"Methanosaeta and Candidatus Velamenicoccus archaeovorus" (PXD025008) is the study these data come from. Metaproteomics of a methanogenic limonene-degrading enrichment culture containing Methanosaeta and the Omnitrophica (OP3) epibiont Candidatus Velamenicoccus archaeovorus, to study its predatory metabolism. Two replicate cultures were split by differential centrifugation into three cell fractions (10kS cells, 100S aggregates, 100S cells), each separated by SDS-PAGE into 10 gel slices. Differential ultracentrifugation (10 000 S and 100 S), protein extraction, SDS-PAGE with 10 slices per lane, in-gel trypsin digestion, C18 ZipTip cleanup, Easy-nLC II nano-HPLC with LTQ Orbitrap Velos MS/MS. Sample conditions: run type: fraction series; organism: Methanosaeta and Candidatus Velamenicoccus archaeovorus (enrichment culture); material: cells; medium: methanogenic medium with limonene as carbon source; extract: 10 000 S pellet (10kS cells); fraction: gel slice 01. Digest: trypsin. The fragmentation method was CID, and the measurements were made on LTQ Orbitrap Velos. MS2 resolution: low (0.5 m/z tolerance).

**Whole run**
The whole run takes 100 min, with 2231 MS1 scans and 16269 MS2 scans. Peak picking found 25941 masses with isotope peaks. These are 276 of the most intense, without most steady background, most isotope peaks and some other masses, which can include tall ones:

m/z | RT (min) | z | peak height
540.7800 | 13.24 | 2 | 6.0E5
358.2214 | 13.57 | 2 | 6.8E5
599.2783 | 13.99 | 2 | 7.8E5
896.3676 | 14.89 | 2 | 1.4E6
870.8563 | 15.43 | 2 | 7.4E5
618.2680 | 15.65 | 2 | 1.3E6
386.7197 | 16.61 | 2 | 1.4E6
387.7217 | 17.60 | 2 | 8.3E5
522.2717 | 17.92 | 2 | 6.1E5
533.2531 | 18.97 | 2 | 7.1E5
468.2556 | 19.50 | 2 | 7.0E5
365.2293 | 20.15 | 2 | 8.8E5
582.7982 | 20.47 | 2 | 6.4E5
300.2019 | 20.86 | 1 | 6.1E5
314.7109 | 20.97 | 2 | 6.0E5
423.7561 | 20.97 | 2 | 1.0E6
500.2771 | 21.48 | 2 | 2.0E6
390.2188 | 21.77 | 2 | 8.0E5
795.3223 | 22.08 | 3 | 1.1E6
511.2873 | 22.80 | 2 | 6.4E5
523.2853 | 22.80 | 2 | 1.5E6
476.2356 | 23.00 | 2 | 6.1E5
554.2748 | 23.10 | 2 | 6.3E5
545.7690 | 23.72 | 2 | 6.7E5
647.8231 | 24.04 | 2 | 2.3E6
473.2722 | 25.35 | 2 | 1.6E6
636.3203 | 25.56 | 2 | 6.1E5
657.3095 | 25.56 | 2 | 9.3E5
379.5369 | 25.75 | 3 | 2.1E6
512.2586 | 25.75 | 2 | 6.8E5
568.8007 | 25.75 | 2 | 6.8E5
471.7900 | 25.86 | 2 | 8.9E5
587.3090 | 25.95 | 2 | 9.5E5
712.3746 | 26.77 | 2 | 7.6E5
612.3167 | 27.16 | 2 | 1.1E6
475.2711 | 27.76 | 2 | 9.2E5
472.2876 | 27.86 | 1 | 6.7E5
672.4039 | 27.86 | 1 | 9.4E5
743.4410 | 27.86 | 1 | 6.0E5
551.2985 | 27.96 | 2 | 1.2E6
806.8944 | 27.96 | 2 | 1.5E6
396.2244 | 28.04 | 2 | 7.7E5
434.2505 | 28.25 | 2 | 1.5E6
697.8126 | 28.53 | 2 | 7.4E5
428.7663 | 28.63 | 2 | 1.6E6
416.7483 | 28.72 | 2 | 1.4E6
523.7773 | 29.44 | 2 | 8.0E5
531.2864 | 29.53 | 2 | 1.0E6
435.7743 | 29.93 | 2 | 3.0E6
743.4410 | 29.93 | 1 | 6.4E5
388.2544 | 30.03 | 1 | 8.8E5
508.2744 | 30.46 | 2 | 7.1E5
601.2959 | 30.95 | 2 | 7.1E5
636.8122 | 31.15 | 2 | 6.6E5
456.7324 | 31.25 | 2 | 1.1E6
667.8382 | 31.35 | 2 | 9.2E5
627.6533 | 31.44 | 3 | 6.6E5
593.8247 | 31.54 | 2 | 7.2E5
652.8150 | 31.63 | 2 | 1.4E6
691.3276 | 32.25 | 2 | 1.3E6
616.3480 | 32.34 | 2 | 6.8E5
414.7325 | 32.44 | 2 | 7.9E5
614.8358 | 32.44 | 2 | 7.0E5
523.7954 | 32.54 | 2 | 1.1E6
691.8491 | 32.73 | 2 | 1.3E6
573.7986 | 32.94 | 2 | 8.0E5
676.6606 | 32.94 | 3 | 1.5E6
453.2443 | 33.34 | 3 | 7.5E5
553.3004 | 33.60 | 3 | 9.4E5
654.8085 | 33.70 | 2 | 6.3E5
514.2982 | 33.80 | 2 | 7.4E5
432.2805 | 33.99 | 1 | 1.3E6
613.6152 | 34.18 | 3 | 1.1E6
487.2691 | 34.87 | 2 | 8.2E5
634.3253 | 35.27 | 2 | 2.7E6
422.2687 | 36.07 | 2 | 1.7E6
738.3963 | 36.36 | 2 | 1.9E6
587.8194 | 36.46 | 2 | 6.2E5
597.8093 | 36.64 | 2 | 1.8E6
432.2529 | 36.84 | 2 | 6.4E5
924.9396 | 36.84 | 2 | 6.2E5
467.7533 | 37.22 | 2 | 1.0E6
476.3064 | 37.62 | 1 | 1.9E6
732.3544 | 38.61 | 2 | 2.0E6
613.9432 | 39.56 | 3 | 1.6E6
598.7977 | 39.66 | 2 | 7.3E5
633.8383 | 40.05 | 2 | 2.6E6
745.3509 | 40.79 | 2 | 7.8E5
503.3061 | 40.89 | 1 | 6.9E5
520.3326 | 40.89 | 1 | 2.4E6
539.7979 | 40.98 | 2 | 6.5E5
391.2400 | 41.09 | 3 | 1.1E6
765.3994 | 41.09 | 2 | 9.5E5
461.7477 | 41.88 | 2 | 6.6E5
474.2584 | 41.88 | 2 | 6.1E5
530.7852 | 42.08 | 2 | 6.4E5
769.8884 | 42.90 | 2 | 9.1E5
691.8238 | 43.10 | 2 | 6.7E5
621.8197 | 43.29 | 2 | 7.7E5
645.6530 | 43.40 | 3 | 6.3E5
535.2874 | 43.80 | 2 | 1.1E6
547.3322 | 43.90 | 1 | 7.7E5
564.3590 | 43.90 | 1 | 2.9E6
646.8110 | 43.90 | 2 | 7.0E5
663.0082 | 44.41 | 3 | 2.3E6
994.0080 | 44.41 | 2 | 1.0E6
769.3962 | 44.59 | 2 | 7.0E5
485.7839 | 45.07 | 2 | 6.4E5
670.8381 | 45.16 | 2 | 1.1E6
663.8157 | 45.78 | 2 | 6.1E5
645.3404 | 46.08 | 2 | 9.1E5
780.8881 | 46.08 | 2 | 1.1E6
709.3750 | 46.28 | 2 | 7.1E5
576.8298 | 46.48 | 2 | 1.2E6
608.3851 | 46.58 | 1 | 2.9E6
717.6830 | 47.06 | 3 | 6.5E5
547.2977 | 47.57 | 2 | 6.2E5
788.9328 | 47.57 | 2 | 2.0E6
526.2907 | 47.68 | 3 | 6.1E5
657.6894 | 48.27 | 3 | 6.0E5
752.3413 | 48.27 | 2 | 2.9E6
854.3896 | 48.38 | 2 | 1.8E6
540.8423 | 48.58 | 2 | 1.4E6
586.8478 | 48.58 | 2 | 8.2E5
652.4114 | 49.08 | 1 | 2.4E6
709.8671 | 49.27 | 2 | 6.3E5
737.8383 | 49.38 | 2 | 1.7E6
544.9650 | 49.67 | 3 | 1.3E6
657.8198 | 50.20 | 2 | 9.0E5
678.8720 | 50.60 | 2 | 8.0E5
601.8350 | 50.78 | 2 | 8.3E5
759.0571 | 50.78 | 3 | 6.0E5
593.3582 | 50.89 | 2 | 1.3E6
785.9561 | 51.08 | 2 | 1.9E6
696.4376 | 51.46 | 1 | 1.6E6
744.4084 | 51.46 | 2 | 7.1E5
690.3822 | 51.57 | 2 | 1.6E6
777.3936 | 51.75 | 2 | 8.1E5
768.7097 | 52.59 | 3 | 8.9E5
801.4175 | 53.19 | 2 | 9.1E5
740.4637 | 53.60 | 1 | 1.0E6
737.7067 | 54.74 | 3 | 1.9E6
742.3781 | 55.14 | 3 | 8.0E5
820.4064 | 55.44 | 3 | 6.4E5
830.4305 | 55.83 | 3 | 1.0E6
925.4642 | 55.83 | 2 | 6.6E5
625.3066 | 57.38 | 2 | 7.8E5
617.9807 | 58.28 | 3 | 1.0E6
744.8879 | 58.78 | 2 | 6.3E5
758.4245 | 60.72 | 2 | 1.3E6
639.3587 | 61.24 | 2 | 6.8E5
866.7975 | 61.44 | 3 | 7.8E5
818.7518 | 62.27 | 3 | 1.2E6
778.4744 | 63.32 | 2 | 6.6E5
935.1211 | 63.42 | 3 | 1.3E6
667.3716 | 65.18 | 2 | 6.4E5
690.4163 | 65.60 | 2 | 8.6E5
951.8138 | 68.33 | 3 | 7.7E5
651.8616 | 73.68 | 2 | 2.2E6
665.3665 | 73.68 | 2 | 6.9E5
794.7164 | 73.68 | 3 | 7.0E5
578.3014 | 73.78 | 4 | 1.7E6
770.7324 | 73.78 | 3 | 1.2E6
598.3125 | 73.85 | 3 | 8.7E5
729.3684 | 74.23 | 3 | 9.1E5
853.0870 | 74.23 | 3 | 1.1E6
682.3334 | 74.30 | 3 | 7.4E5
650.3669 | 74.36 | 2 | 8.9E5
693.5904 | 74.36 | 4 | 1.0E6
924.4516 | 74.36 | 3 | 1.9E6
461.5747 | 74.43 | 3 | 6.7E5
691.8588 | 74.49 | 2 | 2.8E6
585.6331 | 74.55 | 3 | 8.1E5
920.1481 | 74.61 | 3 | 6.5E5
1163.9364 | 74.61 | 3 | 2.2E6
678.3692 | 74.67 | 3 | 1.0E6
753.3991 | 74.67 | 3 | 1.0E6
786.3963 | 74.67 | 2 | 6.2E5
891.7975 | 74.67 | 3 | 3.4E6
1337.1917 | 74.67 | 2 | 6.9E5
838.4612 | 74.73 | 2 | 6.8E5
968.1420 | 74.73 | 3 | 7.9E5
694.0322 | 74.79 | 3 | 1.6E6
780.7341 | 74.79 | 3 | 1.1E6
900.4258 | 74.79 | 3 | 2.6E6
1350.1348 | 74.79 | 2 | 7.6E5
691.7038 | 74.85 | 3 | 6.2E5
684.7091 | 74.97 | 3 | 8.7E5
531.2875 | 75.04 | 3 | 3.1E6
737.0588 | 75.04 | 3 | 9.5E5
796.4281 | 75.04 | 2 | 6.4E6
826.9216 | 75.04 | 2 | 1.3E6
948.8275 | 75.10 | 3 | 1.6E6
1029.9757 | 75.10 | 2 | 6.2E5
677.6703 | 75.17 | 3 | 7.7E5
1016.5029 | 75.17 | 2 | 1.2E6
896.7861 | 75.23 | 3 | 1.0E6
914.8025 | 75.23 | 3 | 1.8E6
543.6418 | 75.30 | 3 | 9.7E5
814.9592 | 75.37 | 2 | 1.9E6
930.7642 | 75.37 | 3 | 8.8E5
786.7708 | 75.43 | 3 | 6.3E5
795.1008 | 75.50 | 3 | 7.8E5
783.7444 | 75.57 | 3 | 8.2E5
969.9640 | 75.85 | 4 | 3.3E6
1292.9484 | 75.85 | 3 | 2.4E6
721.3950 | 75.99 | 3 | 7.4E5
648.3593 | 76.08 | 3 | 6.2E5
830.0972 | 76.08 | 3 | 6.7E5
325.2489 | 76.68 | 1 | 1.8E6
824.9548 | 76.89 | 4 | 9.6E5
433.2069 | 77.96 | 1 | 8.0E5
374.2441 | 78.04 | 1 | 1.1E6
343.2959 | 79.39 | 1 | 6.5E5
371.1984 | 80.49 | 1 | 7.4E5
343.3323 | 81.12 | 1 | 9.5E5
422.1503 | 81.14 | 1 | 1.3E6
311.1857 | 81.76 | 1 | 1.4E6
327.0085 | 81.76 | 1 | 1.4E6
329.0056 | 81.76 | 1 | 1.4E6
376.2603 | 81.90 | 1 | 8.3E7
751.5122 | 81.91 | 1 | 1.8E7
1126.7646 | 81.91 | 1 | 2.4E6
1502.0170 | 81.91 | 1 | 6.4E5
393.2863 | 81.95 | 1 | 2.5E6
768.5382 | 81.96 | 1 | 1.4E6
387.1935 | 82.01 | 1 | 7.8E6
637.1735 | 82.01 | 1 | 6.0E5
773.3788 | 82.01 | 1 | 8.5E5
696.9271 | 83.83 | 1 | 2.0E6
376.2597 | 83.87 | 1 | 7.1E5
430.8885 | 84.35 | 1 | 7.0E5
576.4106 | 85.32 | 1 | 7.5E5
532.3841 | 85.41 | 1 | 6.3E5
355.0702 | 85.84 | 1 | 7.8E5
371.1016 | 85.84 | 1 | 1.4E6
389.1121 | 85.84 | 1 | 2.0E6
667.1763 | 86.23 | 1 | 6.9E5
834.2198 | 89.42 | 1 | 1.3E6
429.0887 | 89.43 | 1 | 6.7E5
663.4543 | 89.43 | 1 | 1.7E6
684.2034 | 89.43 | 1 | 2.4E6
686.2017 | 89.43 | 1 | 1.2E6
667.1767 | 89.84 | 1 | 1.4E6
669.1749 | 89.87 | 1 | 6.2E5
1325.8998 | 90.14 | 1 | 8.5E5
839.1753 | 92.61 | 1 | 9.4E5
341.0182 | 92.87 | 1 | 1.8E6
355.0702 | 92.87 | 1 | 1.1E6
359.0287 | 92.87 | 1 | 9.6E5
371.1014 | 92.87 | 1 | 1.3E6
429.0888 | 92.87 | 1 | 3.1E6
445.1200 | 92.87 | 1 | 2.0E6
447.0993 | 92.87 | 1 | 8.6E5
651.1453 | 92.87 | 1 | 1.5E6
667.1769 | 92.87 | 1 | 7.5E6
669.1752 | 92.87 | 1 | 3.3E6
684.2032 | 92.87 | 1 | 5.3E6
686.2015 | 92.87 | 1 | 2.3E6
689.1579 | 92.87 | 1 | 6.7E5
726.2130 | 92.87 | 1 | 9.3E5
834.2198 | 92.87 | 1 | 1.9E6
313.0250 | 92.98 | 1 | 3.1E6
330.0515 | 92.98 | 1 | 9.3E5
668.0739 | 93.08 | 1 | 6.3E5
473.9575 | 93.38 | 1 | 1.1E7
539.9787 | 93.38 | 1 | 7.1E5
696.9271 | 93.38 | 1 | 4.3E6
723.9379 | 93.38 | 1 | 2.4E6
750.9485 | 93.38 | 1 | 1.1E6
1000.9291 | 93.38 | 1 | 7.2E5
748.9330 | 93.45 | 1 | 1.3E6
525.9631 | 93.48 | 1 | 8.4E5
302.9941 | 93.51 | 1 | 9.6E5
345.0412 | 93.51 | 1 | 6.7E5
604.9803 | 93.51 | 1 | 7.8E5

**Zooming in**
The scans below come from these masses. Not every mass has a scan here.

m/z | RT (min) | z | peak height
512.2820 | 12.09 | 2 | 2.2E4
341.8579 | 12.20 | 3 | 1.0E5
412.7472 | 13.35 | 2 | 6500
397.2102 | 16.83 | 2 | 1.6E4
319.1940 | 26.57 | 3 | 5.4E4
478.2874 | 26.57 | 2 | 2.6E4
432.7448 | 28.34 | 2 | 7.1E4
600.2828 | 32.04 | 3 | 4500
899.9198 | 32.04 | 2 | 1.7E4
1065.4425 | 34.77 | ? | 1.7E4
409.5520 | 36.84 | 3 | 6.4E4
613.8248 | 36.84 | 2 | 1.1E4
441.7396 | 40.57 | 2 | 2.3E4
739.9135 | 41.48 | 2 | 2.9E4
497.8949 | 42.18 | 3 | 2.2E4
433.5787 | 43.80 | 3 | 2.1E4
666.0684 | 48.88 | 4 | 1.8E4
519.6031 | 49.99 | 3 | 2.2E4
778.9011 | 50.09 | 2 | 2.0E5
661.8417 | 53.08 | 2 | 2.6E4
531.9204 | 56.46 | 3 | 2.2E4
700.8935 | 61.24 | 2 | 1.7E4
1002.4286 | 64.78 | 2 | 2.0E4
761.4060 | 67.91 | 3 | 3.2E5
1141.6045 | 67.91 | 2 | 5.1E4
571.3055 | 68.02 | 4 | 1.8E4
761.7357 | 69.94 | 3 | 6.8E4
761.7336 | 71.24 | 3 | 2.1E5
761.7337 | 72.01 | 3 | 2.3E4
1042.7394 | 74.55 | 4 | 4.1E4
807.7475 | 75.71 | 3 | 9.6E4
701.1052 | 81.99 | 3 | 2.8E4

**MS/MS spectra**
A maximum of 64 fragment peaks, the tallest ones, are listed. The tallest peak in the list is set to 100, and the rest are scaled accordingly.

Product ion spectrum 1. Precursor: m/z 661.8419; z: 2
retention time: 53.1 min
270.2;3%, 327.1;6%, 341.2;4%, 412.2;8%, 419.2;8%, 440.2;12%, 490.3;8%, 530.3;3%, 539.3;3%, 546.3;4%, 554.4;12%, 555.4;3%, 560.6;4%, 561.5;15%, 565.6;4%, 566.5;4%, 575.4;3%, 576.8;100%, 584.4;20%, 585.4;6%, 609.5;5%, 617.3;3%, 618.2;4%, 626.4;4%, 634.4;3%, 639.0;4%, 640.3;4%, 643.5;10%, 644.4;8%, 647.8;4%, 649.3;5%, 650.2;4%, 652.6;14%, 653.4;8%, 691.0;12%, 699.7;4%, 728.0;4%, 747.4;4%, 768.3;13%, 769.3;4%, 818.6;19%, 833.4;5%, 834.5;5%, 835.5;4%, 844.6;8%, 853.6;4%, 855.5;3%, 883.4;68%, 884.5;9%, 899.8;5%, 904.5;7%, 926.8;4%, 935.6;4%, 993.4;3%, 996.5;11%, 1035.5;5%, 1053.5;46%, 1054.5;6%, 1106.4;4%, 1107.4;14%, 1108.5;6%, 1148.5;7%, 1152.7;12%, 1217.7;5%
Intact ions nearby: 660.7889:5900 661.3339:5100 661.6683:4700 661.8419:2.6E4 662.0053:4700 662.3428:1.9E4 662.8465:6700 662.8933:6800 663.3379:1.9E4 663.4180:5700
Potential peptides:
1. AVVGIDDYAMIR (prob. 0.99)
Peak assignments:
327.1: b(4)
412.2: a(5)
419.2: y(3)
440.2: b(5)
490.3: y(4)
576.8: y(10)^2
626.4: y(11)^2
768.3: y(6)
769.3: y(6)+i
833.4: b(8)
883.4: y(7)
884.5: y(7)+i
904.5: b(9)
996.5: y(8)
1053.5: y(9)
1054.5: y(9)+i
1148.5: b(11)
1152.7: y(10)

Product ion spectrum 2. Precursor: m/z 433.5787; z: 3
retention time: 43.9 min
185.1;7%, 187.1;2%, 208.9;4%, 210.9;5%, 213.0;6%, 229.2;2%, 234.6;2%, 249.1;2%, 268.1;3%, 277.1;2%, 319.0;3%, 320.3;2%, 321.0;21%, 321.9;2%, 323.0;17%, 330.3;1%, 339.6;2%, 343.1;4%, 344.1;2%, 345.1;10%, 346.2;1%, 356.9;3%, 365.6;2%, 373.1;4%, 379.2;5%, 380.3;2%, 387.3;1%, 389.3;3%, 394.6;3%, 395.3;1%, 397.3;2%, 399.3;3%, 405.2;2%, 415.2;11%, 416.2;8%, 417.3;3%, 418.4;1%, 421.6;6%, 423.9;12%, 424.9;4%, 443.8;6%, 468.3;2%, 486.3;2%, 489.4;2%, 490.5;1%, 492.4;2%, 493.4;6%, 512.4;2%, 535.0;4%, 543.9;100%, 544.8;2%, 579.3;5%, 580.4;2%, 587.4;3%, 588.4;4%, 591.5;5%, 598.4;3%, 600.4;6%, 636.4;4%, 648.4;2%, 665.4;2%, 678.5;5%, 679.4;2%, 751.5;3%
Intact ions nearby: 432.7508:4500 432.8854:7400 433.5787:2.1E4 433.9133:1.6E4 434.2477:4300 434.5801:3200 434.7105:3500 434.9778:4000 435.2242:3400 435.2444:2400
Potential peptides:
1. VITVGVFDGVHR (prob. 0.95)
Peak assignments:
185.1: a(2)
213.0: b(2)
415.2: y(7)^2
443.8: y(8)^2
468.3: y(4)
493.4: y(9)^2
543.9: y(10)^2
600.4: y(11)^2

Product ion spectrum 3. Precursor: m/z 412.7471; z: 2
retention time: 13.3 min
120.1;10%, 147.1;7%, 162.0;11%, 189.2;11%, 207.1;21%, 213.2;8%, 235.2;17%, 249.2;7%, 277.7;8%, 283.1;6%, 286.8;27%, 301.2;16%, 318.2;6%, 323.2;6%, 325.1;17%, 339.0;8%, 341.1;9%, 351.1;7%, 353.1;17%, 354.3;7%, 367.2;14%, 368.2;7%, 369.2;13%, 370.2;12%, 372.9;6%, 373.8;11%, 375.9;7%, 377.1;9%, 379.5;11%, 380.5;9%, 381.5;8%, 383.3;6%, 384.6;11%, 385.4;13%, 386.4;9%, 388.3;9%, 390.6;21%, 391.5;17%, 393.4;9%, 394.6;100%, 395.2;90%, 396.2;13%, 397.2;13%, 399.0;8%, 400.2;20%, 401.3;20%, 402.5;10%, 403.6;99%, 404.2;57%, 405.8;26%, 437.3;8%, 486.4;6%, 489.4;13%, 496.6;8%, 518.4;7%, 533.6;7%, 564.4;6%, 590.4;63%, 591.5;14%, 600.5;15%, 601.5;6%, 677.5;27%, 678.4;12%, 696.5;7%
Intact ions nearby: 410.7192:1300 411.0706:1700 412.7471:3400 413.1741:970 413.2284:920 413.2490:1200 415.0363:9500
Potential peptides:
1. FSTTLKK (prob. 0.75)
Peak assignments:
147.1: y(1)
207.1: a(2)
235.2: b(2)
318.2: b(3)-H2O
388.3: y(3)
403.6: precursor-H2O^2
437.3: b(4)
489.4: y(4)
590.4: y(5)
591.5: y(5)+i
677.5: y(6)

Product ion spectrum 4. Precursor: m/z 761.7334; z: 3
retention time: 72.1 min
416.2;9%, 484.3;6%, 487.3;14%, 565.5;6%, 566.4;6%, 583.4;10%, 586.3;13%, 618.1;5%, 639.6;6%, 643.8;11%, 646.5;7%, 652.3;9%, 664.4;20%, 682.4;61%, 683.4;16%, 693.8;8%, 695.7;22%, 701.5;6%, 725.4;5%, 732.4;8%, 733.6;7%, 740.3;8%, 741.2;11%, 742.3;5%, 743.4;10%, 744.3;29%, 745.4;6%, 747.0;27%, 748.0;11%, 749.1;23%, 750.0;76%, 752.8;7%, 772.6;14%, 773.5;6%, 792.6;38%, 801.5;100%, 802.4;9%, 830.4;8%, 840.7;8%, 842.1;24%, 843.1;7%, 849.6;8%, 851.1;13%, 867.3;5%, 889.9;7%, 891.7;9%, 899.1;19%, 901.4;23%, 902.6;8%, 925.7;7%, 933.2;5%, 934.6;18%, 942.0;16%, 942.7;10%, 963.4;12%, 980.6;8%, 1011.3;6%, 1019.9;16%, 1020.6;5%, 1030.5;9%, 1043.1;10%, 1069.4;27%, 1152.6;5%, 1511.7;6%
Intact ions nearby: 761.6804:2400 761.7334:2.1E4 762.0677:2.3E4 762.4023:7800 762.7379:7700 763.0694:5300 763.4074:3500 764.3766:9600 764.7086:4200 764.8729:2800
Potential peptides:
1. APTITVVSPNN[Deamidated]GTEEWVAGLVK (prob. 0.95)
Peak assignments:
416.2: y(4)
484.3: b(5)
487.3: y(5)
565.5: b(6)-H2O
583.4: b(6)
586.3: y(6)
652.3: y(12)^2
664.4: b(7)-H2O
682.4: b(7)
683.4: b(7)+i
749.1: y(14)-H2O^2
772.6: y(7)
773.5: y(7)+i
792.6: y(15)-H2O^2
801.5: y(15)^2
840.7: b(16)-H2O^2
842.1: y(16)-H2O^2
849.6: b(16)^2
851.1: y(16)^2
889.9: b(17)-H2O^2
899.1: b(17)^2
901.4: y(8)
902.6: y(8)+i
925.7: b(18)-H2O^2
934.6: b(18)^2
942.0: y(18)-H2O^2
963.4: b(19)^2 or b(10)-NH3
980.6: b(10)
1019.9: b(20)^2
1030.5: y(9)
1069.4: b(21)^2
1152.6: b(12)
1511.7: b(15)

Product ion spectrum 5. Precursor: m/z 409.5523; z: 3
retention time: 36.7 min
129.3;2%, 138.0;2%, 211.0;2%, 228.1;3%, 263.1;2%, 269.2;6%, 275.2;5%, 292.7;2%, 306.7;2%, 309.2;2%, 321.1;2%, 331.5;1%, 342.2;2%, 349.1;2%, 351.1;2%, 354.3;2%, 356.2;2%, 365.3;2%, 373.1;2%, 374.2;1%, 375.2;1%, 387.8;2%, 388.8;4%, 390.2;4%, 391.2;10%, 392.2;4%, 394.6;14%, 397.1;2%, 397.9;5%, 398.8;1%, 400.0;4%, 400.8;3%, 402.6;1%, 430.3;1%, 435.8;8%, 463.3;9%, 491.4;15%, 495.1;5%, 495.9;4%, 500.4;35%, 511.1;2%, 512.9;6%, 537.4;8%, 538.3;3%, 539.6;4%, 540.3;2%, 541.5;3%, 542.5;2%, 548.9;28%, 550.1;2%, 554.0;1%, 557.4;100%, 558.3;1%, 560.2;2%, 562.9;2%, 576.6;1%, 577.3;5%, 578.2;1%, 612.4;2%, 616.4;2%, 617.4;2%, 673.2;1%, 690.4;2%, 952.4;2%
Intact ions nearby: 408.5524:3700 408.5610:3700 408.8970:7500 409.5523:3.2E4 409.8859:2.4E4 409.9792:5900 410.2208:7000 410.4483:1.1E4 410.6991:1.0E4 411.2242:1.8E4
Potential peptides:
1. INEYGIFDKK (prob. 0.99)
Peak assignments:
228.1: b(2)
269.2: y(4)^2
275.2: y(2)
390.2: y(3)
435.8: y(7)^2
491.4: y(8)-H2O^2
500.4: y(8)^2
537.4: y(4)
538.3: y(4)+i
557.4: y(9)^2
560.2: b(5)-NH3
577.3: b(5)
578.2: b(5)+i
690.4: b(6)
952.4: b(8)

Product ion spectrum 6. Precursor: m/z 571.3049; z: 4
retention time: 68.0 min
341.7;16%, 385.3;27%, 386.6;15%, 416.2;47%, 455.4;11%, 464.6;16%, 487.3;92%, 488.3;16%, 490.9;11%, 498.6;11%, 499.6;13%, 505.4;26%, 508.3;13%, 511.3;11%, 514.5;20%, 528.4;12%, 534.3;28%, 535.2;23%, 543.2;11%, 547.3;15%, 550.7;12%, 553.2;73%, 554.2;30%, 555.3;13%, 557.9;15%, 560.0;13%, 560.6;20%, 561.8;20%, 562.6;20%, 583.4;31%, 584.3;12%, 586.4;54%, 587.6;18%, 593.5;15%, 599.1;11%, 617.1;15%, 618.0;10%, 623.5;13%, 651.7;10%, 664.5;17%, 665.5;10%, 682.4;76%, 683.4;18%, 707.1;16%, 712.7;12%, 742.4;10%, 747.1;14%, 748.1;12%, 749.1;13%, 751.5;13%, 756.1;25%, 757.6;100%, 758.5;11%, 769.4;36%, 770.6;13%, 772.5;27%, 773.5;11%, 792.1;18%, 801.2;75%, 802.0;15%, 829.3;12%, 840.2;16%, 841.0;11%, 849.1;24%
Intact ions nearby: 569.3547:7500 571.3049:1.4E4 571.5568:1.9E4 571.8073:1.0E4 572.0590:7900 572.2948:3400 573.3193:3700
Relative to scan 4, the neutral mass is about 0.99 Da lighter. Shared peaks include that scan's b(6), b(7), b(16)^2, y(4), y(5), y(6), y(7) and y(15)^2.
Potential peptides:
1. APTITVVSPNNGTEEWVAGLVK (prob. 0.90)
Peak assignments:
416.2: y(4)
487.3: y(5)
488.3: y(5)+i
583.4: b(6)
584.3: b(6)+i
586.4: y(6)
587.6: y(6)+i
682.4: b(7)
683.4: b(7)+i
756.1: b(15)^2
757.6: y(14)^2
769.4: b(8)
772.5: y(7)
773.5: y(7)+i
801.2: y(15)^2
849.1: b(16)^2

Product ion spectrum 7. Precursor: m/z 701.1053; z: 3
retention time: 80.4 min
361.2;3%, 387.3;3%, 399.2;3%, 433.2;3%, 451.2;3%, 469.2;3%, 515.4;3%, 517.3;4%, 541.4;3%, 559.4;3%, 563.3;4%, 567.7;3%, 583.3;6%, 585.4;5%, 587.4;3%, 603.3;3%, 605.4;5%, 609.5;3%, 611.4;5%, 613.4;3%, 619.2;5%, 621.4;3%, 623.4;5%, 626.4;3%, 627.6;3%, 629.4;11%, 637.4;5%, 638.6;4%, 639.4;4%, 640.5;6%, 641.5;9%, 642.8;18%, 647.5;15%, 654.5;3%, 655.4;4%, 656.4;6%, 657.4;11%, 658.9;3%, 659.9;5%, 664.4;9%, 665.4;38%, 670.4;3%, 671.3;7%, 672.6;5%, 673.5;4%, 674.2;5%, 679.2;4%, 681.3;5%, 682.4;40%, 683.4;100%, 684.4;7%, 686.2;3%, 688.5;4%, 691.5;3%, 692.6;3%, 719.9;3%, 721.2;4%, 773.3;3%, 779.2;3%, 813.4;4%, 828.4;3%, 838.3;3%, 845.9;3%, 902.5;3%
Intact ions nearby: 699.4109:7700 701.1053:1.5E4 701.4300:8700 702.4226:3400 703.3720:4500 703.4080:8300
Potential peptides: no reliable match

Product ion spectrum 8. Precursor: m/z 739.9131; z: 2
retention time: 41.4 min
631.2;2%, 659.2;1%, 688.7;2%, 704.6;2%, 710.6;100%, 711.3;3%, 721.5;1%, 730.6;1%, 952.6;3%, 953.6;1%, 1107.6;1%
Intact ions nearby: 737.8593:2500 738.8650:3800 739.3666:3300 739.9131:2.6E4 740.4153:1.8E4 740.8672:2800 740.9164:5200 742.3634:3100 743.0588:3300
Potential peptides:
1. TVQVVPHITDEIK (prob. 0.60)
Peak assignments:
952.6: y(8)
953.6: y(8)+i

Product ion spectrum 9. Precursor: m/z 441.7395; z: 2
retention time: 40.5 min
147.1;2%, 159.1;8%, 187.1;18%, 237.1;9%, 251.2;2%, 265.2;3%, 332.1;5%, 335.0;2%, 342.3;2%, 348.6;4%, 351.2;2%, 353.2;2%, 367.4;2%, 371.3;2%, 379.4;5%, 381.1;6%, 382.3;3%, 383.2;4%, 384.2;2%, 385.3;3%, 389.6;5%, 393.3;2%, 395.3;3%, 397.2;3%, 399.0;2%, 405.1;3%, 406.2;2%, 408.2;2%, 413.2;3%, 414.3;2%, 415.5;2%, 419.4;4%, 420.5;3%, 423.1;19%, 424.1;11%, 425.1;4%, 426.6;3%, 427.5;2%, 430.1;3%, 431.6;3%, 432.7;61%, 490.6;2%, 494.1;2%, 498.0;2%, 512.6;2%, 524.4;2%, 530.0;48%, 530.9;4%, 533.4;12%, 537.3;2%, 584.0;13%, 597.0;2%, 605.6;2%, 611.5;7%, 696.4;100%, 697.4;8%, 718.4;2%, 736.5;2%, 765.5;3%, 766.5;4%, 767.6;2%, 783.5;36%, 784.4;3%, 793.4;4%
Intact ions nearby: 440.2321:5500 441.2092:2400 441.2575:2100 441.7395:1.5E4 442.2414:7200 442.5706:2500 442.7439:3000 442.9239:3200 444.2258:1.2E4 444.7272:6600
Potential peptides:
1. VSYSWLK (prob. 0.50)
Peak assignments:
187.1: b(2)
332.1: b(3)-H2O
419.4: b(4)-H2O
432.7: precursor-H2O^2
533.4: y(4)
696.4: y(5)
697.4: y(5)+i
718.4: b(6)-H2O
736.5: b(6)
765.5: y(6)-H2O
783.5: y(6)
784.4: y(6)+i

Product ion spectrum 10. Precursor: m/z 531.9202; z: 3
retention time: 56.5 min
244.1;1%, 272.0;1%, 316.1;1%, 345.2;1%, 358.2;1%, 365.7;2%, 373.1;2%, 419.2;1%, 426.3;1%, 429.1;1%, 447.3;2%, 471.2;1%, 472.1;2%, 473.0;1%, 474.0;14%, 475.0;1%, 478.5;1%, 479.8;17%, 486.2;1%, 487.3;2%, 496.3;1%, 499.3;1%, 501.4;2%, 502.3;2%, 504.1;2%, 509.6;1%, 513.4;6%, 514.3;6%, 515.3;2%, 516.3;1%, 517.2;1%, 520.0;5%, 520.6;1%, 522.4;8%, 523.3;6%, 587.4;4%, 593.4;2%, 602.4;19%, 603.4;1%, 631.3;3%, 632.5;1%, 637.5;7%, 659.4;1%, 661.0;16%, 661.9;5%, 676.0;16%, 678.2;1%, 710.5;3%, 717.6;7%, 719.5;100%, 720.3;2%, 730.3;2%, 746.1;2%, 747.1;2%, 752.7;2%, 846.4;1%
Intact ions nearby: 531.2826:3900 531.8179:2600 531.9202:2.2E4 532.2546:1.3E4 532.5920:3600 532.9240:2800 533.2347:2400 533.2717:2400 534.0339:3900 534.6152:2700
Potential peptides:
1. GVSFMENVVDFHGR (prob. 0.99)
Peak assignments:
479.8: y(12)^3
522.4: b(5)
602.4: y(10)^2
631.3: y(5)
632.5: y(5)+i
676.0: y(11)^2
719.5: y(12)^2
730.3: y(6)

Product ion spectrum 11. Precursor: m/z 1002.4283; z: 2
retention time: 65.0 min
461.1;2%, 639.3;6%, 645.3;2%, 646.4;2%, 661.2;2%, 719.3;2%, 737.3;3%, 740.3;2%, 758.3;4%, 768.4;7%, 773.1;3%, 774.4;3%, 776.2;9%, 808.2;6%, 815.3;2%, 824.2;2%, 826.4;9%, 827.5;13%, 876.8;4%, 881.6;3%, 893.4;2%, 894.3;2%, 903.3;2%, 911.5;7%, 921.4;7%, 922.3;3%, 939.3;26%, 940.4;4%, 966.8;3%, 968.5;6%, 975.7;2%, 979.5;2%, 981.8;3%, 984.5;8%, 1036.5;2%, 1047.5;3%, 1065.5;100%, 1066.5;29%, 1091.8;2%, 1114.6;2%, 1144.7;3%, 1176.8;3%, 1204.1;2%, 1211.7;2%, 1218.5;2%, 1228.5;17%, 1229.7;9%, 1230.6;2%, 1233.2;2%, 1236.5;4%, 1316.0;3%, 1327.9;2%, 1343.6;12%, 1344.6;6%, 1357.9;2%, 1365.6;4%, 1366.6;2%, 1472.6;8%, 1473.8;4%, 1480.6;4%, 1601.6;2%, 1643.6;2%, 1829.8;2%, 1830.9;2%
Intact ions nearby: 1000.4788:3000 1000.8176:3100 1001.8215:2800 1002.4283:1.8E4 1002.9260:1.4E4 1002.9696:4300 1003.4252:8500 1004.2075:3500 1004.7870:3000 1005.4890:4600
Potential peptides:
1. ISDSEEDYPSLEDYWR (prob. 0.99)
Peak assignments:
639.3: y(4)
661.2: b(6)
758.3: b(7)-H2O
768.4: y(5)
776.2: b(7)
881.6: y(6)
893.4: y(14)-H2O^2
911.5: a(8)
921.4: b(8)-H2O
922.3: b(8)-H2O+i
939.3: b(8)
940.4: b(8)+i
968.5: y(7)
1036.5: b(9)
1047.5: y(8)-H2O
1065.5: y(8)
1066.5: y(8)+i
1218.5: b(11)-H2O
1228.5: y(9)
1229.7: y(9)+i
1236.5: b(11)
1343.6: y(10)
1344.6: y(10)+i
1365.6: b(12)
1366.6: b(12)+i
1472.6: y(11)
1473.8: y(11)+i
1480.6: b(13)
1643.6: b(14)
1829.8: b(15)
1830.9: b(15)+i

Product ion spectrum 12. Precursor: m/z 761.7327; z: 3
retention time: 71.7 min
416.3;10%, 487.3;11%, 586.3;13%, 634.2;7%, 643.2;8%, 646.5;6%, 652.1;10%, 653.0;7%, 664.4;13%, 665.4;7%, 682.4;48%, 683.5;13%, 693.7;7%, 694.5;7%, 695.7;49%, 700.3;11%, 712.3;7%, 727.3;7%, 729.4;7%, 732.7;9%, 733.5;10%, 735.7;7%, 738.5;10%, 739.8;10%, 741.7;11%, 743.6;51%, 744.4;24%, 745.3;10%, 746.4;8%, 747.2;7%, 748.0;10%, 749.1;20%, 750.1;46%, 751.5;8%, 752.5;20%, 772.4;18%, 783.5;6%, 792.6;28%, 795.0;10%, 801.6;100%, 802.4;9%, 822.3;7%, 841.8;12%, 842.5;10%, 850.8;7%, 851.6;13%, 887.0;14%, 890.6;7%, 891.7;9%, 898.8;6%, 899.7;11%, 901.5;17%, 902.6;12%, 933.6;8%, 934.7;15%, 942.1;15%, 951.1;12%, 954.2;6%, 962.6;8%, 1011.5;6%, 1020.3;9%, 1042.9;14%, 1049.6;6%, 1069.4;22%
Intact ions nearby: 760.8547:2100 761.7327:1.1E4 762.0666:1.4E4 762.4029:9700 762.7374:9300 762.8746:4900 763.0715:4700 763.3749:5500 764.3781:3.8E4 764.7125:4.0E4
The same precursor as scan 4 and at about the same time. The peaks in common include that scan's b(7), b(18)^2, y(4), y(5), y(6), y(7), y(8) and y(15)^2.
Potential peptides:
1. APTITVVSPNN[Deamidated]GTEEWVAGLVK (prob. 0.80)
2. APTITVVSPN[Deamidated]NGTEEWVAGLVK (prob. 0.10)
Too few site-determining ions to place the modification firmly.
Peak assignments under the best match:
416.3: y(4)
487.3: y(5)
586.3: y(6)
664.4: b(7)-H2O
682.4: b(7)
683.5: b(7)+i
751.5: b(8)-H2O
772.4: y(7)
801.6: y(15)^2
901.5: y(8)
902.6: y(8)+i
934.7: b(18)^2
951.1: y(18)^2

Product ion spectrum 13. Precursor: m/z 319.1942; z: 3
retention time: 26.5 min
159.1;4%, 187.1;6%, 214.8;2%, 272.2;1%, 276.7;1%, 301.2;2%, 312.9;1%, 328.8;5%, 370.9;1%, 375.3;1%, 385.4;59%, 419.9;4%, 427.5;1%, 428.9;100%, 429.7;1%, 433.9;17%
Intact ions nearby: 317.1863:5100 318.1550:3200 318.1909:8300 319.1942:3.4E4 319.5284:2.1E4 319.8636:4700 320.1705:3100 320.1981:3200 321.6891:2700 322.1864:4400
Potential peptides:
1. VSLLDRPR (prob. 0.99)
Peak assignments:
159.1: a(2)
187.1: b(2)
214.8: y(3)^2
328.8: y(5)^2
385.4: y(6)^2
419.9: y(7)-H2O^2
428.9: y(7)^2

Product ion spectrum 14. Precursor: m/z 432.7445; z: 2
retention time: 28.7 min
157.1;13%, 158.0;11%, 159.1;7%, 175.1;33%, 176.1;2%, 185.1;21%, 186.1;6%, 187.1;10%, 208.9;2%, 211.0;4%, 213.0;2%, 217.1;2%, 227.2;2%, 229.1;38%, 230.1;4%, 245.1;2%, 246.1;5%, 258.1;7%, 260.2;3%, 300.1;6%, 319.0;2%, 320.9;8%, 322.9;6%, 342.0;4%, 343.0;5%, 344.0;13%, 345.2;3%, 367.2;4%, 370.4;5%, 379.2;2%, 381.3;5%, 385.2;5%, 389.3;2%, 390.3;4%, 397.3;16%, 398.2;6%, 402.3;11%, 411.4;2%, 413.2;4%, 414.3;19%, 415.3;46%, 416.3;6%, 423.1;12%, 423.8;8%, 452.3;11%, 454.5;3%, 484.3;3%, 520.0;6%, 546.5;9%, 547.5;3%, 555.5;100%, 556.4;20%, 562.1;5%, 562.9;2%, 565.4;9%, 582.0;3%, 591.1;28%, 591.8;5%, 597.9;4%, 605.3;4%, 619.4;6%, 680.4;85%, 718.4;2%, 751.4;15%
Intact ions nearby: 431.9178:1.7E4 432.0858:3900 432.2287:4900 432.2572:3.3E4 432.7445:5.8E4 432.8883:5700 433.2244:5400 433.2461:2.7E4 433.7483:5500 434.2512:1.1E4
Potential peptides:
1. LADLAYAK (prob. 0.99)
Peak assignments:
157.1: a(2)
185.1: b(2)
300.1: b(3)
381.3: y(3)
385.2: a(4)
413.2: b(4)
452.3: y(4)
484.3: b(5)
565.4: y(5)
619.4: a(6)
680.4: y(6)
718.4: b(7)
751.4: y(7)

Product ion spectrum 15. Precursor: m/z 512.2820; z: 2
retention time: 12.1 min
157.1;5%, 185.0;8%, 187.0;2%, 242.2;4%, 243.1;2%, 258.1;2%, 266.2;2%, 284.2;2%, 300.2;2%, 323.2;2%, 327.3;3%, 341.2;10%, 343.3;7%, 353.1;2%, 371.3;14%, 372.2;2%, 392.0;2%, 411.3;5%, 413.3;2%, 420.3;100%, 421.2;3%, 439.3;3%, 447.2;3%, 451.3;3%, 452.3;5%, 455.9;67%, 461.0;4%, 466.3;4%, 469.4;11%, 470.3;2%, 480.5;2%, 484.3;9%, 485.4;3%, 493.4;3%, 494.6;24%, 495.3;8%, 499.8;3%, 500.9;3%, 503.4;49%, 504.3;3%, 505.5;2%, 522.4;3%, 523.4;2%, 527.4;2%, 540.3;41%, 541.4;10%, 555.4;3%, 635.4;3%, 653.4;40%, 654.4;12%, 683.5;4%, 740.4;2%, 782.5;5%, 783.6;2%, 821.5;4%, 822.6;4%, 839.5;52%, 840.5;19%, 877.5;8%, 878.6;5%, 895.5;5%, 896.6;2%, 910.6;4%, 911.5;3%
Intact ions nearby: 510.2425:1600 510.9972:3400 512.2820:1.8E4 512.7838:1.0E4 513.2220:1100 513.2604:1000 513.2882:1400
Potential peptides:
1. LAGEIAQGHK (prob. 0.99)
Peak assignments:
157.1: a(2)
242.2: b(3)
266.2: y(2)-H2O
284.2: y(2)
323.2: y(3)-H2O
341.2: y(3)
343.3: a(4)
371.3: b(4)
372.2: b(4)+i
420.3: y(8)^2
451.3: y(4)-H2O
452.3: y(4)-NH3
455.9: y(9)^2
466.3: b(5)-H2O
469.4: y(4)
470.3: y(4)+i
484.3: b(5)
485.4: b(5)+i
503.4: precursor-H2O^2
540.3: y(5)
541.4: y(5)+i
555.4: b(6)
635.4: y(6)-H2O
653.4: y(6)
654.4: y(6)+i
683.5: b(7)
740.4: b(8)
782.5: y(7)
783.6: y(7)+i
821.5: y(8)-H2O
839.5: y(8)
840.5: y(8)+i
877.5: b(9)
878.6: b(9)+i
910.6: y(9)
911.5: y(9)+i

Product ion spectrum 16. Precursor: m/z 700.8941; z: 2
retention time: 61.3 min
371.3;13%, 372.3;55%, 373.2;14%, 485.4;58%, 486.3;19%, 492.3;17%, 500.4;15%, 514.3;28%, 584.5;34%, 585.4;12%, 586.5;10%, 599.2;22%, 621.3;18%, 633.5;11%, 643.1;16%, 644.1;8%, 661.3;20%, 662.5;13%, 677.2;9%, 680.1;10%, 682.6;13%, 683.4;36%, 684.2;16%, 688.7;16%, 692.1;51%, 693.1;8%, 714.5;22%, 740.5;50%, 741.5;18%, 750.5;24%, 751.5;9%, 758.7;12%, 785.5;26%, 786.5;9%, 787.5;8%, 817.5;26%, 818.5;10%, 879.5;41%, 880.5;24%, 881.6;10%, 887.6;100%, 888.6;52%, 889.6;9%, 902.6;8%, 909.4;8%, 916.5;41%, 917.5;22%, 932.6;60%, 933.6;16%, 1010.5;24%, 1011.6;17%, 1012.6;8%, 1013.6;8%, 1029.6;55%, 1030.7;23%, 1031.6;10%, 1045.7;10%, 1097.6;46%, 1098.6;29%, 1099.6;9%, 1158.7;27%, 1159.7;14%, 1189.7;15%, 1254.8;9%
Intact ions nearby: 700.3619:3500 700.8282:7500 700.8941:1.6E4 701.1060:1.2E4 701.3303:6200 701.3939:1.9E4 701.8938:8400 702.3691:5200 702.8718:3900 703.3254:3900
Potential peptides:
1. LEDGVFGVVLPQK (prob. 0.99)
Peak assignments:
372.3: y(3)
373.2: y(3)+i
485.4: y(4)
514.3: b(5)
584.5: y(5)
585.4: y(5)+i
661.3: b(6)
683.4: y(6)
684.2: y(6)+i
692.1: precursor-H2O^2
740.5: y(7)
741.5: y(7)+i
817.5: b(8)
818.5: b(8)+i
887.6: y(8)
888.6: y(8)+i
916.5: b(9)
917.5: b(9)+i
1029.6: b(10)
1030.7: b(10)+i
1158.7: y(11)
1159.7: y(11)+i
1254.8: b(12)

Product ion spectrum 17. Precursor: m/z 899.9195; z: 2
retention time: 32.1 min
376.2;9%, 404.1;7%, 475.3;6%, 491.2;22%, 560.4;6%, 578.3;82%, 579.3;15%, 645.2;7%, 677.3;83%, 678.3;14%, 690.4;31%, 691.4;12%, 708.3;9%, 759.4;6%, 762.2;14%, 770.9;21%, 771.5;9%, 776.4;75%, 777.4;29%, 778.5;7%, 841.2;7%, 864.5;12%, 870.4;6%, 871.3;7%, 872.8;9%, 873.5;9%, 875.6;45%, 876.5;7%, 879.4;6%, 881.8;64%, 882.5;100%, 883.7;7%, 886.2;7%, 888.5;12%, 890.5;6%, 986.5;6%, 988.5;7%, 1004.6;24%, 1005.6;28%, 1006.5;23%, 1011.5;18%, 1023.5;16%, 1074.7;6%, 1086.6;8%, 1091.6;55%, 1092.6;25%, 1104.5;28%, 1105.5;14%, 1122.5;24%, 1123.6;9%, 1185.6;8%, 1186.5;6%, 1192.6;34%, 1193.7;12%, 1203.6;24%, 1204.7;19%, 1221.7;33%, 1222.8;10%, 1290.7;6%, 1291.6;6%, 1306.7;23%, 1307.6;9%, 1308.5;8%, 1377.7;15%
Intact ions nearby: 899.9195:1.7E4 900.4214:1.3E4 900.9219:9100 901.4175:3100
Potential peptides:
1. EEYANTSEVVVSN[Deamidated]GTAK (prob. 0.98)
Peak assignments:
376.2: y(4)
404.1: b(3)-H2O
475.3: b(4)-H2O
491.2: y(5)
578.3: y(6)
677.3: y(7)
678.3: y(7)+i
690.4: b(6)-H2O
708.3: b(6)
759.4: y(8)-NH3
770.9: y(15)^2
776.4: y(8)
777.4: y(8)+i
875.6: y(9)
876.5: y(9)+i
986.5: y(10)-H2O
1004.6: y(10)
1023.5: b(9)
1074.7: y(11)-NH3
1091.6: y(11)
1092.6: y(11)+i
1104.5: b(10)-H2O
1122.5: b(10)
1123.6: b(10)+i
1192.6: y(12)
1193.7: y(12)+i
1203.6: b(11)-H2O
1204.7: b(11)-H2O+i
1221.7: b(11)
1222.8: b(11)+i
1290.7: b(12)-H2O
1306.7: y(13)
1307.6: y(13)+i
1377.7: y(14)

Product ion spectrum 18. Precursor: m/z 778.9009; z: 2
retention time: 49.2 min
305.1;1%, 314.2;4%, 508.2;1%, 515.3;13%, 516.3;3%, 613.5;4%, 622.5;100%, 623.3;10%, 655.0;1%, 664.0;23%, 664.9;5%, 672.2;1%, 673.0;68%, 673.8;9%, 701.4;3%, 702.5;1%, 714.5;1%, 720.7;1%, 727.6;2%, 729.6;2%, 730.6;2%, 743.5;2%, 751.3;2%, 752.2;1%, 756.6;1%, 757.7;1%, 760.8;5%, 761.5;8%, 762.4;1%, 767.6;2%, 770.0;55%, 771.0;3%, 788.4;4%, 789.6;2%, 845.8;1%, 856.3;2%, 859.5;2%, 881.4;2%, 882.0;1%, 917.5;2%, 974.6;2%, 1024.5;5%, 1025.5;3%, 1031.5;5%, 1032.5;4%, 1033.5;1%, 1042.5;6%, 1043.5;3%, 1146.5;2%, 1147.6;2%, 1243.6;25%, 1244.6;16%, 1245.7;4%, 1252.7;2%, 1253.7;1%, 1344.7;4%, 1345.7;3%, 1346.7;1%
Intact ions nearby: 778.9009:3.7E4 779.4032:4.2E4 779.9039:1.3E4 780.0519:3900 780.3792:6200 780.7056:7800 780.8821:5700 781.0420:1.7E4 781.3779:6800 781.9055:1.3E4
Potential peptides:
1. VLTPN[Deamidated]GGESWPIGTK (prob. 0.98)
Peak assignments:
305.1: y(3)
314.2: b(3)
515.3: y(5)
622.5: y(12)^2
664.0: y(13)-H2O^2
673.0: y(13)^2
701.4: y(6)
702.5: y(6)+i
729.6: y(14)^2
751.3: b(8)-H2O
752.2: b(8)-H2O+i
770.0: precursor-H2O^2
788.4: y(7)
789.6: y(7)+i
1024.5: b(10)-H2O
1031.5: y(10)
1032.5: y(10)+i
1042.5: b(10)
1043.5: b(10)+i
1146.5: y(11)
1147.6: y(11)+i
1243.6: y(12)
1244.6: y(12)+i
1344.7: y(13)
1345.7: y(13)+i

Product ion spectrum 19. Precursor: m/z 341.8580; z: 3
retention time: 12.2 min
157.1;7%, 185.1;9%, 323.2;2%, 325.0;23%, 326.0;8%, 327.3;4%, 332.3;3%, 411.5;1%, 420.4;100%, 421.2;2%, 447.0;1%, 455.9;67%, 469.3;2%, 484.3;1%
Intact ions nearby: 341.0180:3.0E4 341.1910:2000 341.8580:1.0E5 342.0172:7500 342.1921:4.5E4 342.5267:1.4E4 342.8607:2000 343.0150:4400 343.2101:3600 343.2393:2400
The same neutral mass as scan 15, at another charge and at about the same time. Shared peaks include that scan's b(5), y(8)^2 and y(9)^2.
Potential peptides:
1. LAGEIAQGHK (prob. 0.99)
Peak assignments:
157.1: a(2)
185.1: b(2)
327.3: y(6)^2
420.4: y(8)^2
455.9: y(9)^2
484.3: b(5)

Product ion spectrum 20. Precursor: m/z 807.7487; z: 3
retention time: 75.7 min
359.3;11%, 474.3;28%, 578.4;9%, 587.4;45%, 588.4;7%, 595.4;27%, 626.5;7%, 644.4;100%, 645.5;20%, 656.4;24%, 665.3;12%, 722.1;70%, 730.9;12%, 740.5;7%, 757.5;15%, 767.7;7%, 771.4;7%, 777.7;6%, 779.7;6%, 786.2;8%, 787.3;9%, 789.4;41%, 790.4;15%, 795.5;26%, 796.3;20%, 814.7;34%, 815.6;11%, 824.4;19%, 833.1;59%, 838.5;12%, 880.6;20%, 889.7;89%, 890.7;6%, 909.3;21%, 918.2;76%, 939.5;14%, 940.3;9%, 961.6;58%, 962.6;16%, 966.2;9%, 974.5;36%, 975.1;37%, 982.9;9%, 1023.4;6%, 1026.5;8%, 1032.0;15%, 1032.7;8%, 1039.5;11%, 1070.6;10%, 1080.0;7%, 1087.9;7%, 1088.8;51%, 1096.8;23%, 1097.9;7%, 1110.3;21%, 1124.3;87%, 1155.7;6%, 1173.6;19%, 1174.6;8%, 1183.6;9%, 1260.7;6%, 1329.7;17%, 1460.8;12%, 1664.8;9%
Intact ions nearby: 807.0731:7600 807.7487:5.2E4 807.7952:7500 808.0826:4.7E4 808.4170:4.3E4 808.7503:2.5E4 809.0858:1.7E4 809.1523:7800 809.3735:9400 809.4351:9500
Potential peptides:
1. SPPEALDQTSFSSLFGLGLDLAR (prob. 0.99)
Peak assignments:
359.3: y(3)
474.3: y(4)
578.4: b(11)-H2O^2
587.4: y(5)
588.4: y(5)+i
595.4: b(6)
626.5: y(6)-H2O
644.4: y(6)
645.5: y(6)+i
665.3: b(13)-H2O^2
722.1: b(14)-H2O^2
730.9: b(14)^2
740.5: y(7)-NH3
757.5: y(7)
795.5: b(15)-H2O^2
814.7: y(8)
815.6: y(8)+i
833.1: b(16)^2
838.5: b(8)
880.6: b(17)-H2O^2
889.7: b(17)^2
918.2: b(18)^2
939.5: b(9)
961.6: y(9)
962.6: y(9)+i
974.5: b(19)^2
1026.5: b(10)
1032.0: b(20)^2
1070.6: y(20)^2
1088.8: b(21)^2
1110.3: y(21)-H2O^2
1124.3: b(22)^2
1155.7: b(11)-H2O
1173.6: b(11)
1174.6: b(11)+i
1260.7: b(12)
1329.7: b(13)-H2O
1460.8: b(14)
1664.8: b(16)

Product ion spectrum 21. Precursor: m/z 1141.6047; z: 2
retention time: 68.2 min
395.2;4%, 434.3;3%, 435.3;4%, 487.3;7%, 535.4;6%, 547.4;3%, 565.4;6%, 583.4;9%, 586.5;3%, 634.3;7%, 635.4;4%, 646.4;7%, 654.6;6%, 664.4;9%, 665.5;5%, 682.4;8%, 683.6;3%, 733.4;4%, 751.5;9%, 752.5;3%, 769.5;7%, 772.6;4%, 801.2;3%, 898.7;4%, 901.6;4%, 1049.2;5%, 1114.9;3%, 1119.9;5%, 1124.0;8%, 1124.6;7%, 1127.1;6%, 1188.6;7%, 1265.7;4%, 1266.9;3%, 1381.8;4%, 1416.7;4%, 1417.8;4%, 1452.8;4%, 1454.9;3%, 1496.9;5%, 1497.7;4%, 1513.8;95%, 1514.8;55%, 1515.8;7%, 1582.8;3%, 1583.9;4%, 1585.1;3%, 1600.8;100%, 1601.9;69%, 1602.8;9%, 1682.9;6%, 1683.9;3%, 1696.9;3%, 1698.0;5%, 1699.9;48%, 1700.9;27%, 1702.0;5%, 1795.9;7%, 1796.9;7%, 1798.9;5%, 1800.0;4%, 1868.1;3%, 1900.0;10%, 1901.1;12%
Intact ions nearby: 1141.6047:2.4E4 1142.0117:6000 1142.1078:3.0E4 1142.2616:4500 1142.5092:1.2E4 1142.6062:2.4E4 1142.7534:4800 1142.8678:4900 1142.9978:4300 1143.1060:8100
Same neutral mass as scan 6, in a different charge state and at about the same time. Recurring here: that scan's b(6), b(7), b(8), y(5), y(6) and y(7).
Potential peptides:
1. APTITVVSPNNGTEEWVAGLVK (prob. 0.99)
Peak assignments:
487.3: y(5)
565.4: b(6)-H2O
583.4: b(6)
586.5: y(6)
664.4: b(7)-H2O
665.5: b(7)-H2O+i
682.4: b(7)
751.5: b(8)-H2O
752.5: b(8)-H2O+i
769.5: b(8)
772.6: y(7)
901.6: y(8)
1188.6: y(11)
1381.8: b(14)
1416.7: y(13)
1417.8: y(13)+i
1513.8: y(14)
1514.8: y(14)+i
1582.8: y(15)-H2O
1600.8: y(15)
1601.9: y(15)+i
1682.9: y(16)-NH3
1683.9: y(16)-NH3+i
1696.9: b(16)
1699.9: y(16)
1700.9: y(16)+i
1795.9: b(17)
1796.9: b(17)+i
1798.9: y(17)
1800.0: y(17)+i
1900.0: y(18)
1901.1: y(18)+i

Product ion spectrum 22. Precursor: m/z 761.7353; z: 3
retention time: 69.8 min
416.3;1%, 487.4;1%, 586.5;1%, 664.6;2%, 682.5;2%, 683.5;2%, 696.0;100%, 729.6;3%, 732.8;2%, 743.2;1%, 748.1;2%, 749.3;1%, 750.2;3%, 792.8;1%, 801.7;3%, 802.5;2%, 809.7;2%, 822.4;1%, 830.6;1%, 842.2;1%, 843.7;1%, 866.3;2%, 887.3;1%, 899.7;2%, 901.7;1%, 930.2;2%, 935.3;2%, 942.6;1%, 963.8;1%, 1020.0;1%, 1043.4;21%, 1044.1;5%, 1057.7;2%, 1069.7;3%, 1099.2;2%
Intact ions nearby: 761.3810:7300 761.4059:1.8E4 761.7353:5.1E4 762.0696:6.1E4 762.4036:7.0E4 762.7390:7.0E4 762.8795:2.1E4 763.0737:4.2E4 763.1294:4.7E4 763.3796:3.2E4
Potential peptides:
1. APTITVVSPNN[Deamidated]GTEEWVAGLVK (prob. 0.65)
2. APTITVVSPN[Deamidated]NGTEEWVAGLVK (prob. 0.10)
Too few site-determining ions to place the modification firmly.
Peak assignments under the best match:
682.5: b(7)
801.7: y(15)^2

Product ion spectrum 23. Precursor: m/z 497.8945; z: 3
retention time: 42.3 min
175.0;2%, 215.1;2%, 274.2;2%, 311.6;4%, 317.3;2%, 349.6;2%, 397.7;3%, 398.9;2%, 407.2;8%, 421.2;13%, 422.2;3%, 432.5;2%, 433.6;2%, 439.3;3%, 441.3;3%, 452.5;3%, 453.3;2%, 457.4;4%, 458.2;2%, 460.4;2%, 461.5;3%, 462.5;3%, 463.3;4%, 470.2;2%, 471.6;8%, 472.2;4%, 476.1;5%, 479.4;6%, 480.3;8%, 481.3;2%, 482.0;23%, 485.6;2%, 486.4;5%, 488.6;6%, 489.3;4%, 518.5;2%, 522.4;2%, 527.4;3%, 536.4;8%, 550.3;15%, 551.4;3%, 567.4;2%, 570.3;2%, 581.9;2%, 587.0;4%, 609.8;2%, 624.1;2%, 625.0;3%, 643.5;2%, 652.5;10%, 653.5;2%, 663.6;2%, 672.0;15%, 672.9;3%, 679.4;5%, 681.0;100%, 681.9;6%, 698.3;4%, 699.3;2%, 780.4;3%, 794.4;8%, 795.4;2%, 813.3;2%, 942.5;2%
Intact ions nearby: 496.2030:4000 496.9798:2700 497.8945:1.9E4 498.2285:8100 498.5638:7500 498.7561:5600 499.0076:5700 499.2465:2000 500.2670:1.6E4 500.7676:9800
Potential peptides:
1. MGMHLQDEEFVR (prob. 0.99)
Peak assignments:
274.2: y(2)
397.7: y(6)^2
407.2: b(7)^2
421.2: y(3)
422.2: y(3)+i
518.5: y(8)^2
536.4: b(9)^2
550.3: y(4)
551.4: y(4)+i
570.3: b(5)
587.0: y(9)^2
652.5: y(10)^2
672.0: y(11)-H2O^2
679.4: y(5)
681.0: y(11)^2
698.3: b(6)
699.3: b(6)+i
794.4: y(6)
813.3: b(7)

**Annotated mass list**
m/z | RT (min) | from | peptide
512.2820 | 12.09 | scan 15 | LAGEIAQGHK
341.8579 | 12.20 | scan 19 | LAGEIAQGHK
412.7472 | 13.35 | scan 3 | FSTTLKK (uncertain)
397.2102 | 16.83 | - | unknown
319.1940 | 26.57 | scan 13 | VSLLDRPR
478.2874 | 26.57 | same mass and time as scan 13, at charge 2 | VSLLDRPR
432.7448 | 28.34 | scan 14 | LADLAYAK
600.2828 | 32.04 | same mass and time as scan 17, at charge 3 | EEYANTSEVVVSN[Deamidated]GTAK
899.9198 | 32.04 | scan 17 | EEYANTSEVVVSN[Deamidated]GTAK
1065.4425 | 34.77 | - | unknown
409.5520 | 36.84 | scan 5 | INEYGIFDKK
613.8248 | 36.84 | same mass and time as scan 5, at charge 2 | INEYGIFDKK
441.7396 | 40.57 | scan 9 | VSYSWLK (only a guess)
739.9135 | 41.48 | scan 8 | TVQVVPHITDEIK (uncertain)
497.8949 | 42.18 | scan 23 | MGMHLQDEEFVR
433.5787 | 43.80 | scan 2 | VITVGVFDGVHR
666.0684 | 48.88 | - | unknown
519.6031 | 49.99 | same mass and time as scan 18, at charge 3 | VLTPN[Deamidated]GGESWPIGTK
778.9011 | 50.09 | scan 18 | VLTPN[Deamidated]GGESWPIGTK
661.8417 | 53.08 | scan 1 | AVVGIDDYAMIR
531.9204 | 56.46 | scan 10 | GVSFMENVVDFHGR
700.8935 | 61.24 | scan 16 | LEDGVFGVVLPQK
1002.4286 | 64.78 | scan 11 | ISDSEEDYPSLEDYWR
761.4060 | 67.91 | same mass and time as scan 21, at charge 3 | APTITVVSPNNGTEEWVAGLVK
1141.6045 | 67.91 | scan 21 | APTITVVSPNNGTEEWVAGLVK
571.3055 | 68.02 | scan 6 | APTITVVSPNNGTEEWVAGLVK
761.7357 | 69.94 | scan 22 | APTITVVSPNN[Deamidated]GTEEWVAGLVK (uncertain)
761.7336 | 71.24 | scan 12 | APTITVVSPNN[Deamidated]GTEEWVAGLVK (site uncertain)
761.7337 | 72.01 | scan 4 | APTITVVSPNN[Deamidated]GTEEWVAGLVK
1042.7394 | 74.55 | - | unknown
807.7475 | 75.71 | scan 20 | SPPEALDQTSFSSLFGLGLDLAR
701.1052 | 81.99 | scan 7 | unknown